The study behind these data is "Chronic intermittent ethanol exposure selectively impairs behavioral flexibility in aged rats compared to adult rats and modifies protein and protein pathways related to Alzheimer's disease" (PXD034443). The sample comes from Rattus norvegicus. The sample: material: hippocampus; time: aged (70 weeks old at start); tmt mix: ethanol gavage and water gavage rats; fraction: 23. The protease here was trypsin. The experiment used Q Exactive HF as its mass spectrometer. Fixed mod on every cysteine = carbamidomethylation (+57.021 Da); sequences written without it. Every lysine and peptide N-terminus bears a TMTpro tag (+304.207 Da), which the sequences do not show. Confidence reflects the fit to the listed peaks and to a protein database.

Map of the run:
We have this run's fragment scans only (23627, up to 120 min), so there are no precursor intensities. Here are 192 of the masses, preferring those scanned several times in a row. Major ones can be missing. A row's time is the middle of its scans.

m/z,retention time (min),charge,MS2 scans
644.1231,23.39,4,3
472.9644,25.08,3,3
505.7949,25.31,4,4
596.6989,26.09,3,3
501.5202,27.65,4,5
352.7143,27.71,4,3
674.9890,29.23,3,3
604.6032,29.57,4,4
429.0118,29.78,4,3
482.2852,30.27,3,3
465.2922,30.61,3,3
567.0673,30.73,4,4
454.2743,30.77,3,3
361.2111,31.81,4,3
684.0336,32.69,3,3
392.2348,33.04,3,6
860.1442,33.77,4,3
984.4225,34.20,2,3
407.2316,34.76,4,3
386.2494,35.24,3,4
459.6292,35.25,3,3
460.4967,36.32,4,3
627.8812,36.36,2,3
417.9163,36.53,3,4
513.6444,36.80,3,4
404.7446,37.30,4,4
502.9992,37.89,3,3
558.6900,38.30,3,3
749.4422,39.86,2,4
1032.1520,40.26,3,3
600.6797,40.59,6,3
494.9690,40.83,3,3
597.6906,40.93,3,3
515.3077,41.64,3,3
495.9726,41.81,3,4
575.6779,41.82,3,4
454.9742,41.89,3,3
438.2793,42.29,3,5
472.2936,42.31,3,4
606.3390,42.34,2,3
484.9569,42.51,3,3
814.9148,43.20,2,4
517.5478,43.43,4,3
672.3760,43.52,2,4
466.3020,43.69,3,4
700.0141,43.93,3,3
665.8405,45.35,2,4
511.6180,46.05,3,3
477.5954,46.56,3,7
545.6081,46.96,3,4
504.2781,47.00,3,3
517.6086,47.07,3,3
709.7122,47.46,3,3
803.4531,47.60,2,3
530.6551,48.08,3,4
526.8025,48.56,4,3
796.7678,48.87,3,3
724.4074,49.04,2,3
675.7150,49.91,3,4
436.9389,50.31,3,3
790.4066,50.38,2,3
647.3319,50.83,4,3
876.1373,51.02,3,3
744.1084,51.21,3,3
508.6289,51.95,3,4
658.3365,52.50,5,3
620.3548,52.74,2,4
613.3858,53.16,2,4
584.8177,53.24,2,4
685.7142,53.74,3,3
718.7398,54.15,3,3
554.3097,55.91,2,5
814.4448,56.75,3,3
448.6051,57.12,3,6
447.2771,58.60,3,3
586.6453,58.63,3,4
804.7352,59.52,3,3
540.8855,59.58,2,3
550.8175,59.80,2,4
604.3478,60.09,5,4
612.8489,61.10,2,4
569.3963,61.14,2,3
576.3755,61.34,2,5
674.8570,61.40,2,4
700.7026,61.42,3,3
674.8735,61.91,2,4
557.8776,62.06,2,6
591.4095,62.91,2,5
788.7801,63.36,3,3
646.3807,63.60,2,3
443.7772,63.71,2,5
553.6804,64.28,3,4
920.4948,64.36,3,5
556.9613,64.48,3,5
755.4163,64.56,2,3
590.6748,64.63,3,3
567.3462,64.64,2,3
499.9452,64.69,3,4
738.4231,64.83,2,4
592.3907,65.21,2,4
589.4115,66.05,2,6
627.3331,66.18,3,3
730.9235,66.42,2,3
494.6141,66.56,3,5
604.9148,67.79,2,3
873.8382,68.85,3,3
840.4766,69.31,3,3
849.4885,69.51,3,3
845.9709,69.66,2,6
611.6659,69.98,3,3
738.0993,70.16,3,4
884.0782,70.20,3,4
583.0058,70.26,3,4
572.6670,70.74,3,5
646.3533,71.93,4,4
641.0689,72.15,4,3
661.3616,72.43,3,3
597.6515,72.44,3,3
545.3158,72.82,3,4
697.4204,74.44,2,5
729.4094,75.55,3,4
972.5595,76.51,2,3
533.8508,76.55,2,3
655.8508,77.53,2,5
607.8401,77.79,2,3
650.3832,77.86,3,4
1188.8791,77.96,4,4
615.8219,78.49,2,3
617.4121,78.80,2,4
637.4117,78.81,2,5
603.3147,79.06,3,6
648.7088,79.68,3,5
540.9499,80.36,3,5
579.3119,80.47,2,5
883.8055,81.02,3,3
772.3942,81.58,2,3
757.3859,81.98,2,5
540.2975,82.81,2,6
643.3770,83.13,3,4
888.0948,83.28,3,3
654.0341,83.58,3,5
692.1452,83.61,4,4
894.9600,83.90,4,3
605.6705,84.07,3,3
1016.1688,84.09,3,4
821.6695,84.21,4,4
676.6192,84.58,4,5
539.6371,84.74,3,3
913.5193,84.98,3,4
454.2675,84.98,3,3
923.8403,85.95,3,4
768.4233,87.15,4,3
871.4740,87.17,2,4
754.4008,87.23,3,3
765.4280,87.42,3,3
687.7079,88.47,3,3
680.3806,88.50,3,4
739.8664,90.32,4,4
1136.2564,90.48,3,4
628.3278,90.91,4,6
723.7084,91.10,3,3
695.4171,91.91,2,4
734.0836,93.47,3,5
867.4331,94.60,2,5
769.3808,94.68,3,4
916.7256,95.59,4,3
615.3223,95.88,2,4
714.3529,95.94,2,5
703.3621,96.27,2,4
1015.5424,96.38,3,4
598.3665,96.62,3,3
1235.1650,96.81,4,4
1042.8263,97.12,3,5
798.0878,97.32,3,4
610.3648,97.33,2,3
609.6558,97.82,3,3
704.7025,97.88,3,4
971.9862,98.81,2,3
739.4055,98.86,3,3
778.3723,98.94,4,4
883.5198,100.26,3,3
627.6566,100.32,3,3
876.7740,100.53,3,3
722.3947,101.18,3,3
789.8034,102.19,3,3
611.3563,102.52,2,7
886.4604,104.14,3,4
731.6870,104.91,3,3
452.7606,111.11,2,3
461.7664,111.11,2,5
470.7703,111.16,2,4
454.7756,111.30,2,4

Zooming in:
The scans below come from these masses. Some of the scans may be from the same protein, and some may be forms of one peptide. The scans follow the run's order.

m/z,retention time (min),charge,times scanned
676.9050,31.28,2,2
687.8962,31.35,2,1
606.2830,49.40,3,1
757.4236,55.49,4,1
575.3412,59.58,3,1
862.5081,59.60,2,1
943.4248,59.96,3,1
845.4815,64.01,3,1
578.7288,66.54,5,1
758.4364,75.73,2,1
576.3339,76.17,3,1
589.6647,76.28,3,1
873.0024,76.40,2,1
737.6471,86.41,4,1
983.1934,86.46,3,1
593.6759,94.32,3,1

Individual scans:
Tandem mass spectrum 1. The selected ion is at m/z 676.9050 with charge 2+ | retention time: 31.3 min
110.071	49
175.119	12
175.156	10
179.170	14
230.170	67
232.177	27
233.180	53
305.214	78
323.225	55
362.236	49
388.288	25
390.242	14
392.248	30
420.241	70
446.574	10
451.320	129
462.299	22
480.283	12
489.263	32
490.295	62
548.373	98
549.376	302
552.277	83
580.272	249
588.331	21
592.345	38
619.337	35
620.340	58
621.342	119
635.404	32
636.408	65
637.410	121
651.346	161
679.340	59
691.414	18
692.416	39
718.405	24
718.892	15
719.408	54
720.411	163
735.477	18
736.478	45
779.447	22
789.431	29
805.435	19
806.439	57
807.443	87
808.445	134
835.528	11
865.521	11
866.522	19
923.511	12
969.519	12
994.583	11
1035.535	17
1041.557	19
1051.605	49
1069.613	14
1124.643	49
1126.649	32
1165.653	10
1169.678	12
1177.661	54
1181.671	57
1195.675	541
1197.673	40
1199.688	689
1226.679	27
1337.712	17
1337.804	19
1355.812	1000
Top hit: GQEVSPK, 90%
Protein: Ubiquitin carboxyl-terminal hydrolase isozyme L1 (Uchl1, Q00981)
Annotated peaks: y1 451.32, y2 548.37, y3 635.40, b1 362.24, b2 490.30, b3 619.34, b4 718.41, b5 805.44, a2 462.30, whole tag 305.21

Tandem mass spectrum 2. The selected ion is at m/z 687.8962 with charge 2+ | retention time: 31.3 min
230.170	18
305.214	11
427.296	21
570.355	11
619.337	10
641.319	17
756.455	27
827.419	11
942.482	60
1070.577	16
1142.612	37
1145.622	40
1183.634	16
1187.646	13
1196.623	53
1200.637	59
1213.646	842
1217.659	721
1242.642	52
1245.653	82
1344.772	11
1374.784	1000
Top hit: GQEVSPK with a sodium ion in place of a proton (+21.982 Da); the site is not settled, 25%
Protein: Ubiquitin carboxyl-terminal hydrolase isozyme L1 (Uchl1, Q00981), if the peptide is right
Annotated peaks: b3 641.32, b5 827.42, prec 1374.78, whole tag 305.21

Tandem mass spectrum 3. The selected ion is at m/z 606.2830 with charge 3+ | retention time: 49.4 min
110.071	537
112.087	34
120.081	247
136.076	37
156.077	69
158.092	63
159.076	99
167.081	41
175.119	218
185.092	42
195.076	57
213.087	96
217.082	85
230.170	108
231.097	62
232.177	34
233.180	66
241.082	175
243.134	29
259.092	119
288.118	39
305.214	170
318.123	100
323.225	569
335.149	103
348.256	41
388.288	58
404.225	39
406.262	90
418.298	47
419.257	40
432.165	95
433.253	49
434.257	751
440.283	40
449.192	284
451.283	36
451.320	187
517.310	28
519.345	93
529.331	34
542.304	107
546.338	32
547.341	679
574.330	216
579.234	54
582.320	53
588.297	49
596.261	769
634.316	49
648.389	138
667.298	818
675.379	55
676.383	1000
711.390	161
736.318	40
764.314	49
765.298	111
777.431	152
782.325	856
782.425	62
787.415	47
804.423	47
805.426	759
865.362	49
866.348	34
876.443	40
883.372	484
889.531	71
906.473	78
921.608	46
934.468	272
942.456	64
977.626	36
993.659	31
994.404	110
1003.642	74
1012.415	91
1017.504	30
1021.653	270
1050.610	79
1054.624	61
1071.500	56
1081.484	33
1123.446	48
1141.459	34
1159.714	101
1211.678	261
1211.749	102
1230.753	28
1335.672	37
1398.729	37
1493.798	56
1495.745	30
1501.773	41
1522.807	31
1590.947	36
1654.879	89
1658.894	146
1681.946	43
Top hit: ELEEETN(deam)AFNCR, 99%
Protein: Septin (Septin8, A0A0G2K7G7)
Annotated peaks: y1 175.12, y2 335.15, y3 449.19, y4 596.26, y5 667.30, y6 782.33, y7 883.37, y8 1012.42, y9 1141.46, b1 434.26, b2 547.34, b3 676.38, b4 805.43, b5 934.47, y1-NH3 158.09, y2-NH3 318.12, y3-NH3 432.17, y4-NH3 579.23, y6-NH3 765.30, y7-H2O 865.36, y7-NH3 866.35, y8-H2O 994.40, y9-H2O 1123.45, b2-H2O 529.33, b4-H2O 787.42, b6-H2O 1017.50, a1 406.26, a2 519.35, a3 648.39, a4 777.43, a5 906.47, internal ET-H2O 213.09, internal TN(deam) 217.08, internal ET 231.10, internal EE-H2O 241.08, internal LE 243.13, internal EE 259.09, internal TN(deam)A 288.12, imm. R-NH3 112.09, imm. F 120.08, whole tag 305.21

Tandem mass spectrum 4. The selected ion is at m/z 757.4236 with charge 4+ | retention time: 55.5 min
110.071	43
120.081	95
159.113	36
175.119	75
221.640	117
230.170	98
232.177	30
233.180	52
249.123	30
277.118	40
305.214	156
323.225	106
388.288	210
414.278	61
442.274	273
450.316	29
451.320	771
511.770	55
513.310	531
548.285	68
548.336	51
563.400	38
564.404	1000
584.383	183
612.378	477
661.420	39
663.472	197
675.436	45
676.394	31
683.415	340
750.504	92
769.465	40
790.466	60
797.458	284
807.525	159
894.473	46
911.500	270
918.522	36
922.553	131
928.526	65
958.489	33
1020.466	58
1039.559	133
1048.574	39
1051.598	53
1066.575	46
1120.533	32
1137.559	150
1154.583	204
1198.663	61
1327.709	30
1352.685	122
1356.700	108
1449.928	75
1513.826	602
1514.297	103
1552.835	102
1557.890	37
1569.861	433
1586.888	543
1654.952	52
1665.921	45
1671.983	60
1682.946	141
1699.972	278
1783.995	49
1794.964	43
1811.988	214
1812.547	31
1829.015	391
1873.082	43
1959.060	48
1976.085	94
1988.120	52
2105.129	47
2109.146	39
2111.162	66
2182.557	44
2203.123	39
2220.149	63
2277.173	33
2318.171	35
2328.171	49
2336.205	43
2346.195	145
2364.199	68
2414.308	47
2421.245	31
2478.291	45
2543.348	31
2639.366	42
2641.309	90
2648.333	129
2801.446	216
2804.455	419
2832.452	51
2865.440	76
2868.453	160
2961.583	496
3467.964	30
Top hit: HAVANNQDKLEFEDGSVLK, 99%
Protein: Ubiquitin carboxyl-terminal hydrolase isozyme L1 (Uchl1, Q00981)
Annotated peaks: y1 451.32, y2 564.40, y3 663.47, y4 750.50, y5 807.53, y6 922.55, y7 1051.60, y8 1198.66, y9 1327.71, y11 1873.08, y12 1988.12, b1 442.27, b1 2+ 221.64, b2 513.31, b3 612.38, b4 683.42, b5 797.46, b6 911.50, b7 1039.56, b8 1154.58, b9 1586.89, b10 1699.97, b11 1829.02, b12 1976.09, b13 2105.13, b14 2220.15, b15 2277.17, b16 2364.20, b6-NH3 894.47, b7-NH3 2+ 511.77, b8-NH3 1137.56, b9-NH3 1569.86, b10-NH3 1682.95, b11-NH3 1811.99, b12-NH3 1959.06, b14-NH3 2203.12, b16-H2O 2346.20, a1 414.28, a3 584.38, a5 769.47, a10 1671.98, a16 2336.21, internal EF-CO 249.12, internal EF 277.12, internal DK 548.34, internal DKL 661.42, internal KLE 675.44, internal QDK 676.39, internal DKLE 790.47, imm. H 110.07, imm. F 120.08, whole tag 305.21

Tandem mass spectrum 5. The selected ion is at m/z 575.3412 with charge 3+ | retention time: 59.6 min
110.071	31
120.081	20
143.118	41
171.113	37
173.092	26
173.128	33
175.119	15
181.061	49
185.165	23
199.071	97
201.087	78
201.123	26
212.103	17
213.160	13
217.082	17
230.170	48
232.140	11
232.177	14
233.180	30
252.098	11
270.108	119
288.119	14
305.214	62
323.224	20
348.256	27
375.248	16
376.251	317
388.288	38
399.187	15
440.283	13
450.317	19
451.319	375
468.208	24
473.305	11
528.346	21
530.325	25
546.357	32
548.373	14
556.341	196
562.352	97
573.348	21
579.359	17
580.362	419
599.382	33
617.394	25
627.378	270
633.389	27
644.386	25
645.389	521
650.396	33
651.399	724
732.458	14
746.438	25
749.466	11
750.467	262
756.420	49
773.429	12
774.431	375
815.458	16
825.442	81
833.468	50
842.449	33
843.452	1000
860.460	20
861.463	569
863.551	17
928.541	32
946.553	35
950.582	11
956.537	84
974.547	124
Top hit: APTAESLVAEK, 99%
Protein: IQ motif and SEC7 domain-containing protein 3 (Iqsec3, Q76M68)
Annotated peaks: y1 451.32, y2 580.36, y3 651.40, y4 750.47, y5 863.55, y6 950.58, b1 376.25, b2 473.31, b4 645.39, b5 774.43, b6 861.46, b7 974.55, y2-H2O 562.35, y3-H2O 633.39, y4-H2O 732.46, b3-H2O 556.34, b4-H2O 627.38, b5-H2O 756.42, b6-H2O 843.45, b7-H2O 956.54, a1 348.26, a3 546.36, a4 617.39, a5 746.44, a6 833.47, a7 946.55, internal VA-CO 143.12, internal VA 171.11, internal TA 173.09, internal SL-CO 173.13, internal LV-CO 185.17, internal ES-H2O 199.07, internal AE 201.09, internal SL 201.12, internal LV 213.16, internal ES 217.08, internal AES-H2O 270.11, internal AES 288.12, internal PTAE 399.19, whole tag 305.21

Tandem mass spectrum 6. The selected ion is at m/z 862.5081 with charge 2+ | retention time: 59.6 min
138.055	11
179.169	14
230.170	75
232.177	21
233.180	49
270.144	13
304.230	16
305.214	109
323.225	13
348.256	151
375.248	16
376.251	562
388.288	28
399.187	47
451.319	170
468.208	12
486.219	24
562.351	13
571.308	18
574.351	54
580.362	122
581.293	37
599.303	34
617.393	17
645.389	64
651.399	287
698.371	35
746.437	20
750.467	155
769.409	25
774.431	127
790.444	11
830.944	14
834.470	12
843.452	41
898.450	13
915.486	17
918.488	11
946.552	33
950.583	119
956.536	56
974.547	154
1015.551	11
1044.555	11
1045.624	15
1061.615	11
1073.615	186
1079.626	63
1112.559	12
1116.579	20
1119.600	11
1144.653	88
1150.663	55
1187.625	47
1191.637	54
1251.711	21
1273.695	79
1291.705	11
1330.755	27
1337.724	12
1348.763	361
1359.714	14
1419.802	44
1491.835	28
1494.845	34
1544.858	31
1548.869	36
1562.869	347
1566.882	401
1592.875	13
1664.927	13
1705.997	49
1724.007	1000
Same neutral mass as scan 5, at another charge and at about the same time. The peaks in common include that scan's b4, b5, b7, y1, y2, y3, y4 and y6.
Top hit: APTAESLVAEK, 99%
Protein: IQ motif and SEC7 domain-containing protein 3 (Iqsec3, Q76M68)
Annotated peaks: y1 451.32, y2 580.36, y3 651.40, y4 750.47, y6 950.58, y7 1079.63, y8 1150.66, y9 1251.71, y10 1348.76, b1 376.25, b3 574.35, b4 645.39, b5 774.43, b7 974.55, b8 1073.62, b9 1144.65, b10 1273.70, y2-H2O 562.35, y7-H2O 1061.62, y10-H2O 1330.76, b6-H2O 843.45, b7-H2O 956.54, a1 348.26, a4 617.39, a5 746.44, a7 946.55, a8 1045.62, prec 1724.01, internal PTA 270.14, internal PTAE 399.19, internal PTAES 486.22, internal PTAESL 599.30, whole tag 305.21

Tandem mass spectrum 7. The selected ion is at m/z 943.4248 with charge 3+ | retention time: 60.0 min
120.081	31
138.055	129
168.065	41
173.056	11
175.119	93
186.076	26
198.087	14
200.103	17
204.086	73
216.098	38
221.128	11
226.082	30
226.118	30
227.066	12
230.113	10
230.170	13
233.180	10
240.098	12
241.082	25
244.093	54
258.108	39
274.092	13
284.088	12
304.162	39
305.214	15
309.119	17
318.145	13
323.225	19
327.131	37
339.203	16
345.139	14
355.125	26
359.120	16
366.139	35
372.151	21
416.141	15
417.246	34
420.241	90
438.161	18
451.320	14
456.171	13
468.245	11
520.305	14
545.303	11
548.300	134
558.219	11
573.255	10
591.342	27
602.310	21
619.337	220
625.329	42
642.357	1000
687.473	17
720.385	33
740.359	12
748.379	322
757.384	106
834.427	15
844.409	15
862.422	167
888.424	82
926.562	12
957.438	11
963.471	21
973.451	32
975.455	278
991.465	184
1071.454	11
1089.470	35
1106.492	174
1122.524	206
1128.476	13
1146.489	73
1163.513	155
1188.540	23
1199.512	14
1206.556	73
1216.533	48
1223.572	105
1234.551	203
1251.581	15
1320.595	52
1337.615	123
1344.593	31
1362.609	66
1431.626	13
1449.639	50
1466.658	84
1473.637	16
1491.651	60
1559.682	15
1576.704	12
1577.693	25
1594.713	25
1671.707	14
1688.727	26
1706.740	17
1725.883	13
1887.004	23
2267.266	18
Top hit: DQAENEDGAQENTFSMDPQLER, 99%
Protein: Dynamin-2 (Dnm2, P39052)
Annotated peaks: y1 175.12, y2 304.16, y3 417.25, y4 545.30, y5 642.36, y6 757.38, y7 888.42, y8 975.46, y9 1122.52, y10 1223.57, y11 1337.62, y12 1466.66, y13 1594.71, b1 420.24, b2 548.30, b3 619.34, b4 748.38, b5 862.42, b6 991.47, b7 1106.49, b8 1163.51, b9 1234.55, b10 1362.61, b11 1491.65, b13 1706.74, y5-NH3 625.33, y6-NH3 740.36, y8-H2O 957.44, y10-NH3 1206.56, y11-NH3 1320.60, y12-NH3 1449.64, y13-H2O 1576.70, y13-NH3 1577.69, b3-NH3 602.31, b5-H2O 844.41, b6-H2O 973.45, b7-NH3 1089.47, b8-NH3 1146.49, b9-H2O 1216.53, b10-H2O 1344.59, b11-H2O 1473.64, b13-H2O 1688.73, a2 520.31, a3 591.34, a4 720.39, a5 834.43, a6 963.47, internal DG 173.06, internal NT-H2O 198.09, internal QA 200.10, internal NT 216.10, internal EN-H2O 226.08, internal PQ 226.12, internal QE-CO 230.11, internal QE-H2O 240.10, internal EN 244.09, internal QE 258.11, internal ENT-H2O 327.13, internal PQL 339.20, internal ENT 345.14, internal NED 359.12, internal QEN 372.15, internal NEDG 416.14, internal PQLE 468.25, imm. F 120.08, whole tag 305.21

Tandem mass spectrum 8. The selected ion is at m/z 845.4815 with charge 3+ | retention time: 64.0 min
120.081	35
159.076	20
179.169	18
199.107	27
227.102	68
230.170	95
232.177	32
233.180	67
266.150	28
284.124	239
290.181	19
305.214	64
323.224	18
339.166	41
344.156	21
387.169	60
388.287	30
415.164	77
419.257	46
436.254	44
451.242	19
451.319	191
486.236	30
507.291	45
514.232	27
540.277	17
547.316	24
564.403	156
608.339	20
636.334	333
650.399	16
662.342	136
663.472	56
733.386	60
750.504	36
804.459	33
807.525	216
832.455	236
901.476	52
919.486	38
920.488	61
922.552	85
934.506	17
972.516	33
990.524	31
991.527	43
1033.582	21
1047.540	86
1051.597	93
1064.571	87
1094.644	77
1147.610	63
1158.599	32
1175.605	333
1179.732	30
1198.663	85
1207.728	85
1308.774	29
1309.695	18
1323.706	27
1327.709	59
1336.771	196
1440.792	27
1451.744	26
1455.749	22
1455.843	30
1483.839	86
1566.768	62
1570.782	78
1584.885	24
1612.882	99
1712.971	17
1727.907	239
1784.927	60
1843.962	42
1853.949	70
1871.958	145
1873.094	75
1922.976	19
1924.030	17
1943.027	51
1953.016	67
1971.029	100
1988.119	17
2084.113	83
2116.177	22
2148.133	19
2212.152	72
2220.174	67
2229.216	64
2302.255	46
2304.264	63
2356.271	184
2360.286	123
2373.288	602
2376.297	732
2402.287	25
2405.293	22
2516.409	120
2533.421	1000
Against scan 4, this peptide measures about 492.24 Da lighter. Shared peaks include that scan's y4, y5, y6, y7, y8, y9, y11 and y12. Moved by the same mass: that scan's b6 to 419.26 (b1 here), b7 to 547.32 (b2 here), b8 to 662.34 (b3 here), b9 to 1094.64 (b4 here), b10 to 1207.73 (b5 here).
Top hit: NQDKLEFEDGSVLK, 99%
Protein: Ubiquitin carboxyl-terminal hydrolase isozyme L1 (Uchl1, Q00981)
Annotated peaks: y1 451.32, y2 564.40, y3 663.47, y4 750.50, y5 807.53, y6 922.55, y7 1051.60, y8 1198.66, y9 1327.71, y10 1440.79, y11 1873.09, y12 1988.12, y13 2116.18, b1 419.26, b2 547.32, b3 662.34, b4 1094.64, b5 1207.73, b6 1336.77, b7 1483.84, b8 1612.88, b9 1727.91, b10 1784.93, b11 1871.96, b12 1971.03, b13 2084.11, y7-H2O 1033.58, y9-H2O 1309.70, b11-H2O 1853.95, b12-H2O 1953.02, a5 1179.73, a6 1308.77, a7 1455.84, a8 1584.89, a11 1843.96, a12 1943.03, imm. F 120.08, whole tag 305.21

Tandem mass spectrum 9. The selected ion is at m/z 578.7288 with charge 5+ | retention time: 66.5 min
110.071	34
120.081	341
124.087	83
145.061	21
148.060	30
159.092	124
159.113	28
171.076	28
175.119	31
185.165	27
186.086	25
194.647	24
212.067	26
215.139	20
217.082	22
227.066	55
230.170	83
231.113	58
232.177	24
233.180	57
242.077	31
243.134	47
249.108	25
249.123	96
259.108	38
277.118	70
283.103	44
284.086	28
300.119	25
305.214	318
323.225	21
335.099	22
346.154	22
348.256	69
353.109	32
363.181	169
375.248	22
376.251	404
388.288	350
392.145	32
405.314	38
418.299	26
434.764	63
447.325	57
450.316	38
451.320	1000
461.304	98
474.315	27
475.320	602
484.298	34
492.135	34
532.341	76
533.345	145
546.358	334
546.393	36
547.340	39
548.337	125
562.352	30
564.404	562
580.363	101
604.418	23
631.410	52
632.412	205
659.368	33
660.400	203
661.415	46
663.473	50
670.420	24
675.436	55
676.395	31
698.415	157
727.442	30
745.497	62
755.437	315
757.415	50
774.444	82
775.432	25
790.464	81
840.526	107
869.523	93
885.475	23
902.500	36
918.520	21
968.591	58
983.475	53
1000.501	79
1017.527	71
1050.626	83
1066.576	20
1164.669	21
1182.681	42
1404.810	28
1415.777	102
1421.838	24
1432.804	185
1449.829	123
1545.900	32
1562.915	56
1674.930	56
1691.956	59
Compared with scan 4, this peptide measures about 137.06 Da lighter. Shared peaks include scan 4's y1, y2 and y3. Shifted by that mass: scan 4's b2 to 376.25 (b1 here), b3 to 475.32 (b2 here), b4 to 546.36 (b3 here), b5 to 660.40 (b4 here), b6 to 774.44 (b5 here).
Top hit: AVANNQDKLEFEDGSVLK, 99%
Protein: Ubiquitin carboxyl-terminal hydrolase isozyme L1 (Uchl1, Q00981)
Annotated peaks: y1 451.32, y2 564.40, y3 663.47, b1 376.25, b2 475.32, b3 546.36, b4 660.40, b5 774.44, b6 902.50, b7 1017.53, b8 1449.83, b9 1562.92, b10 1691.96, y2-H2O 546.39, b5-NH3 757.42, b6-NH3 885.48, b7-NH3 1000.50, b8-NH3 1432.80, b9-NH3 1545.90, b10-NH3 1674.93, a1 348.26, a2 447.33, a8 1421.84, internal GS 145.06, internal AN 186.09, internal LE-CO 215.14, internal LE 243.13, internal EF-CO 249.12, internal EF-H2O 259.11, internal EF 277.12, internal FED 392.15, internal DK 548.34, internal KLE 675.44, internal QDK 676.40, internal DKLE 790.46, imm. F 120.08, whole tag 305.21

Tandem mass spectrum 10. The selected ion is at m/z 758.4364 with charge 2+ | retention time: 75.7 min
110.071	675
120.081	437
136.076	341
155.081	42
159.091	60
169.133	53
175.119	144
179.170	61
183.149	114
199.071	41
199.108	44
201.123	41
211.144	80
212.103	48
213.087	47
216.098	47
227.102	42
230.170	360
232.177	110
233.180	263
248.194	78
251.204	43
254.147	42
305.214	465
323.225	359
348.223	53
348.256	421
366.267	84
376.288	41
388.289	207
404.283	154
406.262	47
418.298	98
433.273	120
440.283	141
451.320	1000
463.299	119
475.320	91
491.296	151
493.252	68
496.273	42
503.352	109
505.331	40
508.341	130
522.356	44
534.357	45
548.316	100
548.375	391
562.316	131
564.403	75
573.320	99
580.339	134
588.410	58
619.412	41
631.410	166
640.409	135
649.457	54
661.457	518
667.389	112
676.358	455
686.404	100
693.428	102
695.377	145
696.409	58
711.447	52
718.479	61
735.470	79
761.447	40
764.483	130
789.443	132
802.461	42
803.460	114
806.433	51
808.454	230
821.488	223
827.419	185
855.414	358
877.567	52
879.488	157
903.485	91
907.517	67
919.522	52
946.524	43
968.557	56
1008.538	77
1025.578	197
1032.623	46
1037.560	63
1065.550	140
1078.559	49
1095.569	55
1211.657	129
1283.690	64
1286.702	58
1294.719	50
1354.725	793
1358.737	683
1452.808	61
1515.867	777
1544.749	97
Top hit: WGFCPIK, 99%
Protein: C-type mannose receptor 2 (Mrc2, Q4TU93)
Annotated peaks: y1 451.32, y2 564.40, y3 661.46, y4 821.49, y5 968.56, y6 1025.58, b1 491.30, b2 548.32, b3 695.38, b4 855.41, b6 1065.55, a1 463.30, a3 667.39, a4 827.42, a6 1037.56, prec 1515.87, imm. F 120.08, imm. W 159.09, whole tag 305.21

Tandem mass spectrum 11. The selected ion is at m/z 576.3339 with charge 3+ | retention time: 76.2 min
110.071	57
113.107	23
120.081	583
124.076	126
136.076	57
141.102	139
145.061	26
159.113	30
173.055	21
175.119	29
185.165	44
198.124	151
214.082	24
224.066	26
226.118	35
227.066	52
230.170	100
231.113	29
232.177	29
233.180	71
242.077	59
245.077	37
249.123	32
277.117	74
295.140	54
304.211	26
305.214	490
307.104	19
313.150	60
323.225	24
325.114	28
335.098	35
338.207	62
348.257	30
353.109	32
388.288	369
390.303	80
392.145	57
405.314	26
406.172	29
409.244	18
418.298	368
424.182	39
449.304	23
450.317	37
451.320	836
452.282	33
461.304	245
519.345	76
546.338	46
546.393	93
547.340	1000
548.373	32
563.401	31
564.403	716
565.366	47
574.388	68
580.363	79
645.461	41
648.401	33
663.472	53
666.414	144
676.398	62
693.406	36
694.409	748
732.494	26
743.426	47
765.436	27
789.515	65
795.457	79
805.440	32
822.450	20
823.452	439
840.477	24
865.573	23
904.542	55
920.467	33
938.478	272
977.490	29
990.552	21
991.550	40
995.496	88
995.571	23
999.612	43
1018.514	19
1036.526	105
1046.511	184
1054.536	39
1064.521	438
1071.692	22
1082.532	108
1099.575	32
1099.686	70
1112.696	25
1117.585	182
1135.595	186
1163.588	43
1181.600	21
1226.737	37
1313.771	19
Top hit: none found

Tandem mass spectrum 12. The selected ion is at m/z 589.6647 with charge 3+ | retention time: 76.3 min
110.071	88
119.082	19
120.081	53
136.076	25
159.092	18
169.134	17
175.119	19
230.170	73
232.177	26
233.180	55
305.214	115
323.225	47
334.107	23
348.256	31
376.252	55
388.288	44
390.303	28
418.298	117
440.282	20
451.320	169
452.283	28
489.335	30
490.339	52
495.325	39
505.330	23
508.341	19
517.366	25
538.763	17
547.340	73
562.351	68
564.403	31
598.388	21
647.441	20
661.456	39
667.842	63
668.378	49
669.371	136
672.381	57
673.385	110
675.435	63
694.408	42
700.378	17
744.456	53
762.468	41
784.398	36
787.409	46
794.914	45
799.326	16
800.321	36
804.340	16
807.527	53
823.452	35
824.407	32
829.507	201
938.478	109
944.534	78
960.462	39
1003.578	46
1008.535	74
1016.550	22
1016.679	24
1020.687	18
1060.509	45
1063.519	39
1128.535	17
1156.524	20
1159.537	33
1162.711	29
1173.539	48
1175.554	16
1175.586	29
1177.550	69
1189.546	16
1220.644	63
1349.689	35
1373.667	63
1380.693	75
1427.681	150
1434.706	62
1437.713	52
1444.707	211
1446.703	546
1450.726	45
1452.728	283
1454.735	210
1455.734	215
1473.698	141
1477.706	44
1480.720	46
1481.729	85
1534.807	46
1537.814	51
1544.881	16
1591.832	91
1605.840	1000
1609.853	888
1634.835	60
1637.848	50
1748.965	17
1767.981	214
Top hit: LEFEDGSVLK, carrying a sodium ion in place of a proton (+21.982 Da) at an undetermined site, 40%
Protein: Ubiquitin carboxyl-terminal hydrolase isozyme L1 (Uchl1, Q00981), if the peptide is right
Annotated peaks: y1 451.32, y2 564.40, y5 807.53, y6 944.53, y8 1220.64, y9 1349.69, b1 418.30, b2 547.34, b3 694.41, b4 823.45, b5 960.46, a1 390.30, imm. F 120.08, whole tag 305.21

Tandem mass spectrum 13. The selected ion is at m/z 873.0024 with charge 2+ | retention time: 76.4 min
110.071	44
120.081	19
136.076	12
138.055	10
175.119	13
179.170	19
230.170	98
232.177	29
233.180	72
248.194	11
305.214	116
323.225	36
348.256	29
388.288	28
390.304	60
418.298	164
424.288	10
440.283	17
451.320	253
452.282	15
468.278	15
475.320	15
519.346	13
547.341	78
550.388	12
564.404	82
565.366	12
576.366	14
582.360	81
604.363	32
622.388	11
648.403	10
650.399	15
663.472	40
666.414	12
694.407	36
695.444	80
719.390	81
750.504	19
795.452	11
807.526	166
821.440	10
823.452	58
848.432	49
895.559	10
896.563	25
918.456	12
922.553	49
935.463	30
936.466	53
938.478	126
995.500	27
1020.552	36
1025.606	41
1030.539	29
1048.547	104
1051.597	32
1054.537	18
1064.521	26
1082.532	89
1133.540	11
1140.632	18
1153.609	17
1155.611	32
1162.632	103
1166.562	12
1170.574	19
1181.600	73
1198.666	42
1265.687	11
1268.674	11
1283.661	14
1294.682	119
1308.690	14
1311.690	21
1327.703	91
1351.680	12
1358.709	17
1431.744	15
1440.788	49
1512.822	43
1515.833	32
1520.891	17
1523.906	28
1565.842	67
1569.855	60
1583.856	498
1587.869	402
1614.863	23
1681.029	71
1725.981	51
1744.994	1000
Against scan 8, this peptide measures about 789.43 Da lighter. The peaks in common include that scan's y2, y3, y4, y5, y6, y7, y8 and y9. Shifted by that mass: scan 8's b5 to 418.30 (b1 here), b6 to 547.34 (b2 here), b7 to 694.41 (b3 here), b8 to 823.45 (b4 here), b9 to 938.48 (b5 here).
Top hit: LEFEDGSVLK, 99%
Protein: Ubiquitin carboxyl-terminal hydrolase isozyme L1 (Uchl1, Q00981)
Annotated peaks: y1 451.32, y2 564.40, y3 663.47, y4 750.50, y5 807.53, y6 922.55, y7 1051.60, y8 1198.67, y9 1327.70, b1 418.30, b2 547.34, b3 694.41, b4 823.45, b5 938.48, b6 995.50, b7 1082.53, b8 1181.60, b9 1294.68, b7-H2O 1064.52, a1 390.30, a2 519.35, a3 666.41, a4 795.45, a7 1054.54, a8 1153.61, prec 1744.99, imm. F 120.08, whole tag 305.21

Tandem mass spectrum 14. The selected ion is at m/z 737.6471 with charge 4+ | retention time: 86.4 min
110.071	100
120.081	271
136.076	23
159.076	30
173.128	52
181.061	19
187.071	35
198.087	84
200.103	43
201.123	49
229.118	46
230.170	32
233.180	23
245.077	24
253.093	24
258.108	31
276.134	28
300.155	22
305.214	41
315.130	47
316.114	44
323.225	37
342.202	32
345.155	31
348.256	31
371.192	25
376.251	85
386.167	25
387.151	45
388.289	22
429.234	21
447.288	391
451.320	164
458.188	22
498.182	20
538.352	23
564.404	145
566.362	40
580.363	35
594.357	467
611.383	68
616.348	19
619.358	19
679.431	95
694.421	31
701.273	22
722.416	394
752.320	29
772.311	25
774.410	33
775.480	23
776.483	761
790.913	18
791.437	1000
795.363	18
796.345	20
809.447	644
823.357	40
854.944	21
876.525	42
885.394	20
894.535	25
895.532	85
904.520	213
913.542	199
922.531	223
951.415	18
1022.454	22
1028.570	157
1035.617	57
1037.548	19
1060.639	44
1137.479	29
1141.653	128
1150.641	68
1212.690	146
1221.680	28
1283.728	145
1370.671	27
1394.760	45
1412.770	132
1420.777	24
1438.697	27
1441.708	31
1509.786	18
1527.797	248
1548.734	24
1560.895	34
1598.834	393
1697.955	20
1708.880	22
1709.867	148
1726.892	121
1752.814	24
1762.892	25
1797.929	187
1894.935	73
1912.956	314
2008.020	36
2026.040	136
Top hit: AAFQSLLDAQADEAALDHPDLK, 99%
Protein: COMM domain-containing protein 3 (Commd3, Q6P9U3)
Annotated peaks: y1 451.32, y2 564.40, y3 679.43, y4 776.48, y5 913.54, y6 1028.57, y7 1141.65, y8 1212.69, y9 1283.73, y10 1412.77, y11 1527.80, y12 1598.83, y13 1726.89, y14 1797.93, y15 1912.96, y16 2026.04, b1 376.25, b2 447.29, b3 594.36, b4 722.42, b5 809.45, b6 922.53, b7 1035.62, b8 1150.64, b9 1221.68, b11 1420.78, y5-H2O 895.53, y10-H2O 1394.76, y11-H2O 1509.79, y12-H2O 2+ 790.91, y13-H2O 1708.88, y13-NH3 1709.87, y13-H2O 2+ 854.94, y15-H2O 1894.94, y16-H2O 2008.02, b5-H2O 791.44, b6-H2O 904.52, a1 348.26, a3 566.36, a4 694.42, a6 894.54, internal DA-CO 159.08, internal SL-CO 173.13, internal DA 187.07, internal AQ 200.10, internal SL 201.12, internal LD 229.12, internal DE 245.08, internal DH 253.09, internal FQ 276.13, internal LDA 300.16, internal DAQ 315.13, internal ADE 316.11, internal LLD 342.20, internal AALD 371.19, internal DAQA 386.17, internal ADEA 387.15, internal SLLD 429.23, imm. H 110.07, imm. F 120.08, whole tag 305.21

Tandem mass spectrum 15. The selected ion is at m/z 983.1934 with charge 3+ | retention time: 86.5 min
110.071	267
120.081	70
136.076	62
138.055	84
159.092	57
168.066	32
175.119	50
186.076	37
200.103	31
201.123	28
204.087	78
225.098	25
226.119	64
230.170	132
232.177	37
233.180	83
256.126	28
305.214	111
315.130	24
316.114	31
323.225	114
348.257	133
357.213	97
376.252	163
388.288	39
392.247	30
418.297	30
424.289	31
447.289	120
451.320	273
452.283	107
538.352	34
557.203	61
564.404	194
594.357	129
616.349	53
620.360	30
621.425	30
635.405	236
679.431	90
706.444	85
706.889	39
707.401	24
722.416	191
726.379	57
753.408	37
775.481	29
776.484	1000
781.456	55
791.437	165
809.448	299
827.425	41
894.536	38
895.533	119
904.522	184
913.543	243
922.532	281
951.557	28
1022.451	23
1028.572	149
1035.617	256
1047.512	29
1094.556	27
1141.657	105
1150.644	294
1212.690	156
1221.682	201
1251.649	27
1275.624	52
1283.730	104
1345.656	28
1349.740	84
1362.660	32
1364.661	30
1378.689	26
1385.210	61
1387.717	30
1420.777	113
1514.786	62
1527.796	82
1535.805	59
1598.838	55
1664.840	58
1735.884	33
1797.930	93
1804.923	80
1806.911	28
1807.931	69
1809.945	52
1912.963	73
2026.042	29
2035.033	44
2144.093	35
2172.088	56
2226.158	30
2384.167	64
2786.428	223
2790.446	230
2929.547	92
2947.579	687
Same neutral mass as scan 14, at another charge and at about the same time. Shared peaks include that scan's y7, y8, y9, y11, y12, y14, y15 and y16.
Top hit: AAFQSLLDAQADEAALDHPDLK, 99%
Protein: COMM domain-containing protein 3 (Commd3, Q6P9U3)
Annotated peaks: y1 451.32, y2 564.40, y3 679.43, y4 776.48, y5 913.54, y6 1028.57, y7 1141.66, y8 1212.69, y9 1283.73, y10 2+ 706.89, y11 1527.80, y12 1598.84, y14 1797.93, y15 1912.96, y16 2026.04, y18 2226.16, b1 376.25, b2 447.29, b3 594.36, b4 722.42, b5 809.45, b6 922.53, b7 1035.62, b8 1150.64, b9 1221.68, b10 1349.74, b11 1420.78, b12 1535.81, b13 1664.84, b14 1735.88, b15 1806.91, b17 2035.03, b18 2172.09, b20 2384.17, y5-H2O 895.53, b5-H2O 791.44, b6-H2O 904.52, a1 348.26, a5 781.46, a6 894.54, a18 2144.09, prec 2947.58, internal AQ 200.10, internal SL 201.12, internal DAQ 315.13, internal ADE 316.11, imm. H 110.07, imm. F 120.08, whole tag 305.21

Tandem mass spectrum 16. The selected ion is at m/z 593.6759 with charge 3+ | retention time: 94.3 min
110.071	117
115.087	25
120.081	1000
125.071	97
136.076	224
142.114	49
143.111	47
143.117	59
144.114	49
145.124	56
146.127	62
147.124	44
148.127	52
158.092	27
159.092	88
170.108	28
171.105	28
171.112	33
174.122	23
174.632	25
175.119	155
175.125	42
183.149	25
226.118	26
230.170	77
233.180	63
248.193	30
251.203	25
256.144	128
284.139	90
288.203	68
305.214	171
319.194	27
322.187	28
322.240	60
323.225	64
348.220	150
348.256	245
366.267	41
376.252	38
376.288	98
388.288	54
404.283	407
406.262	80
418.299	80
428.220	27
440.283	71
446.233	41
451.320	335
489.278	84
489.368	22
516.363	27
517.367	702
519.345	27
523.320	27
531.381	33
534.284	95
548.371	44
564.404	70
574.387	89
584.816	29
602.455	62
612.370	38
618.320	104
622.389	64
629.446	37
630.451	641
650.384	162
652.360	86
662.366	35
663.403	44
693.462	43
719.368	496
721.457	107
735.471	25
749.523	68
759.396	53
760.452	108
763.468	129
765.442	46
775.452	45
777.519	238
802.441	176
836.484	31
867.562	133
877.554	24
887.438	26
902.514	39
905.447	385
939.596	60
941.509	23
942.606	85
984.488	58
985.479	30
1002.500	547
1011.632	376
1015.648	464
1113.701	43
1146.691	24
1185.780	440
Top hit: VLLFPWTEQSVR, 99%
Protein: Threonine aldolase 1 (Tha1, M0R6H1)
Annotated peaks: y1 175.12, y4 489.28, y5 618.32, y6 719.37, y7 905.45, y8 1002.50, b1 404.28, b2 517.37, b3 630.45, b4 777.52, y1-NH3 158.09, y7-H2O 887.44, y8-H2O 984.49, y8-NH3 985.48, a1 376.29, a2 489.37, a3 602.46, a4 749.52, internal PW-CO 256.14, internal PW 284.14, imm. F 120.08, imm. W 159.09, whole tag 305.21

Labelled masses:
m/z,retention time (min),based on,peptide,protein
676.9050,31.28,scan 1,GQEVSPK,Uchl1
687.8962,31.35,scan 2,GQEVSPK with a sodium ion in place of a proton (+21.982 Da) (unlocalised) (only a guess),"Uchl1, if the peptide is right"
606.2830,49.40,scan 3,ELEEETN(deam)AFNCR,Septin8
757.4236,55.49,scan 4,HAVANNQDKLEFEDGSVLK,Uchl1
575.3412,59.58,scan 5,APTAESLVAEK,Iqsec3
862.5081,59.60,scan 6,APTAESLVAEK,Iqsec3
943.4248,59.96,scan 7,DQAENEDGAQENTFSMDPQLER,Dnm2
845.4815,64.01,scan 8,NQDKLEFEDGSVLK,Uchl1
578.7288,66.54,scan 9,AVANNQDKLEFEDGSVLK,Uchl1
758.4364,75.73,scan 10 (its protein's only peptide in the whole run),WGFCPIK,Mrc2 (rests on one peptide)
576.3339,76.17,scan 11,no label,-
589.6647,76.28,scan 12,"LEFEDGSVLK, carrying a sodium ion in place of a proton (+21.982 Da) at an undetermined site (only a guess)","Uchl1, if the peptide is right"
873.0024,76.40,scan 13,LEFEDGSVLK,Uchl1
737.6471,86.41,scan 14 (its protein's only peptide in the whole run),AAFQSLLDAQADEAALDHPDLK,Commd3 (rests on one peptide)
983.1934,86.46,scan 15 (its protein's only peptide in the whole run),AAFQSLLDAQADEAALDHPDLK,Commd3 (rests on one peptide)
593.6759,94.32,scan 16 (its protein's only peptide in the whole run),VLLFPWTEQSVR,Tha1 (rests on one peptide)

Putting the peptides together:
- Scans 1, 4, 8, 9 and 13: 5 peptides of Ubiquitin carboxyl-terminal hydrolase isozyme L1 (Uchl1, Q00981). These scans cover residues 72-78 and 97-115 of its 223 residues. Scans 2 and 12 may belong here too.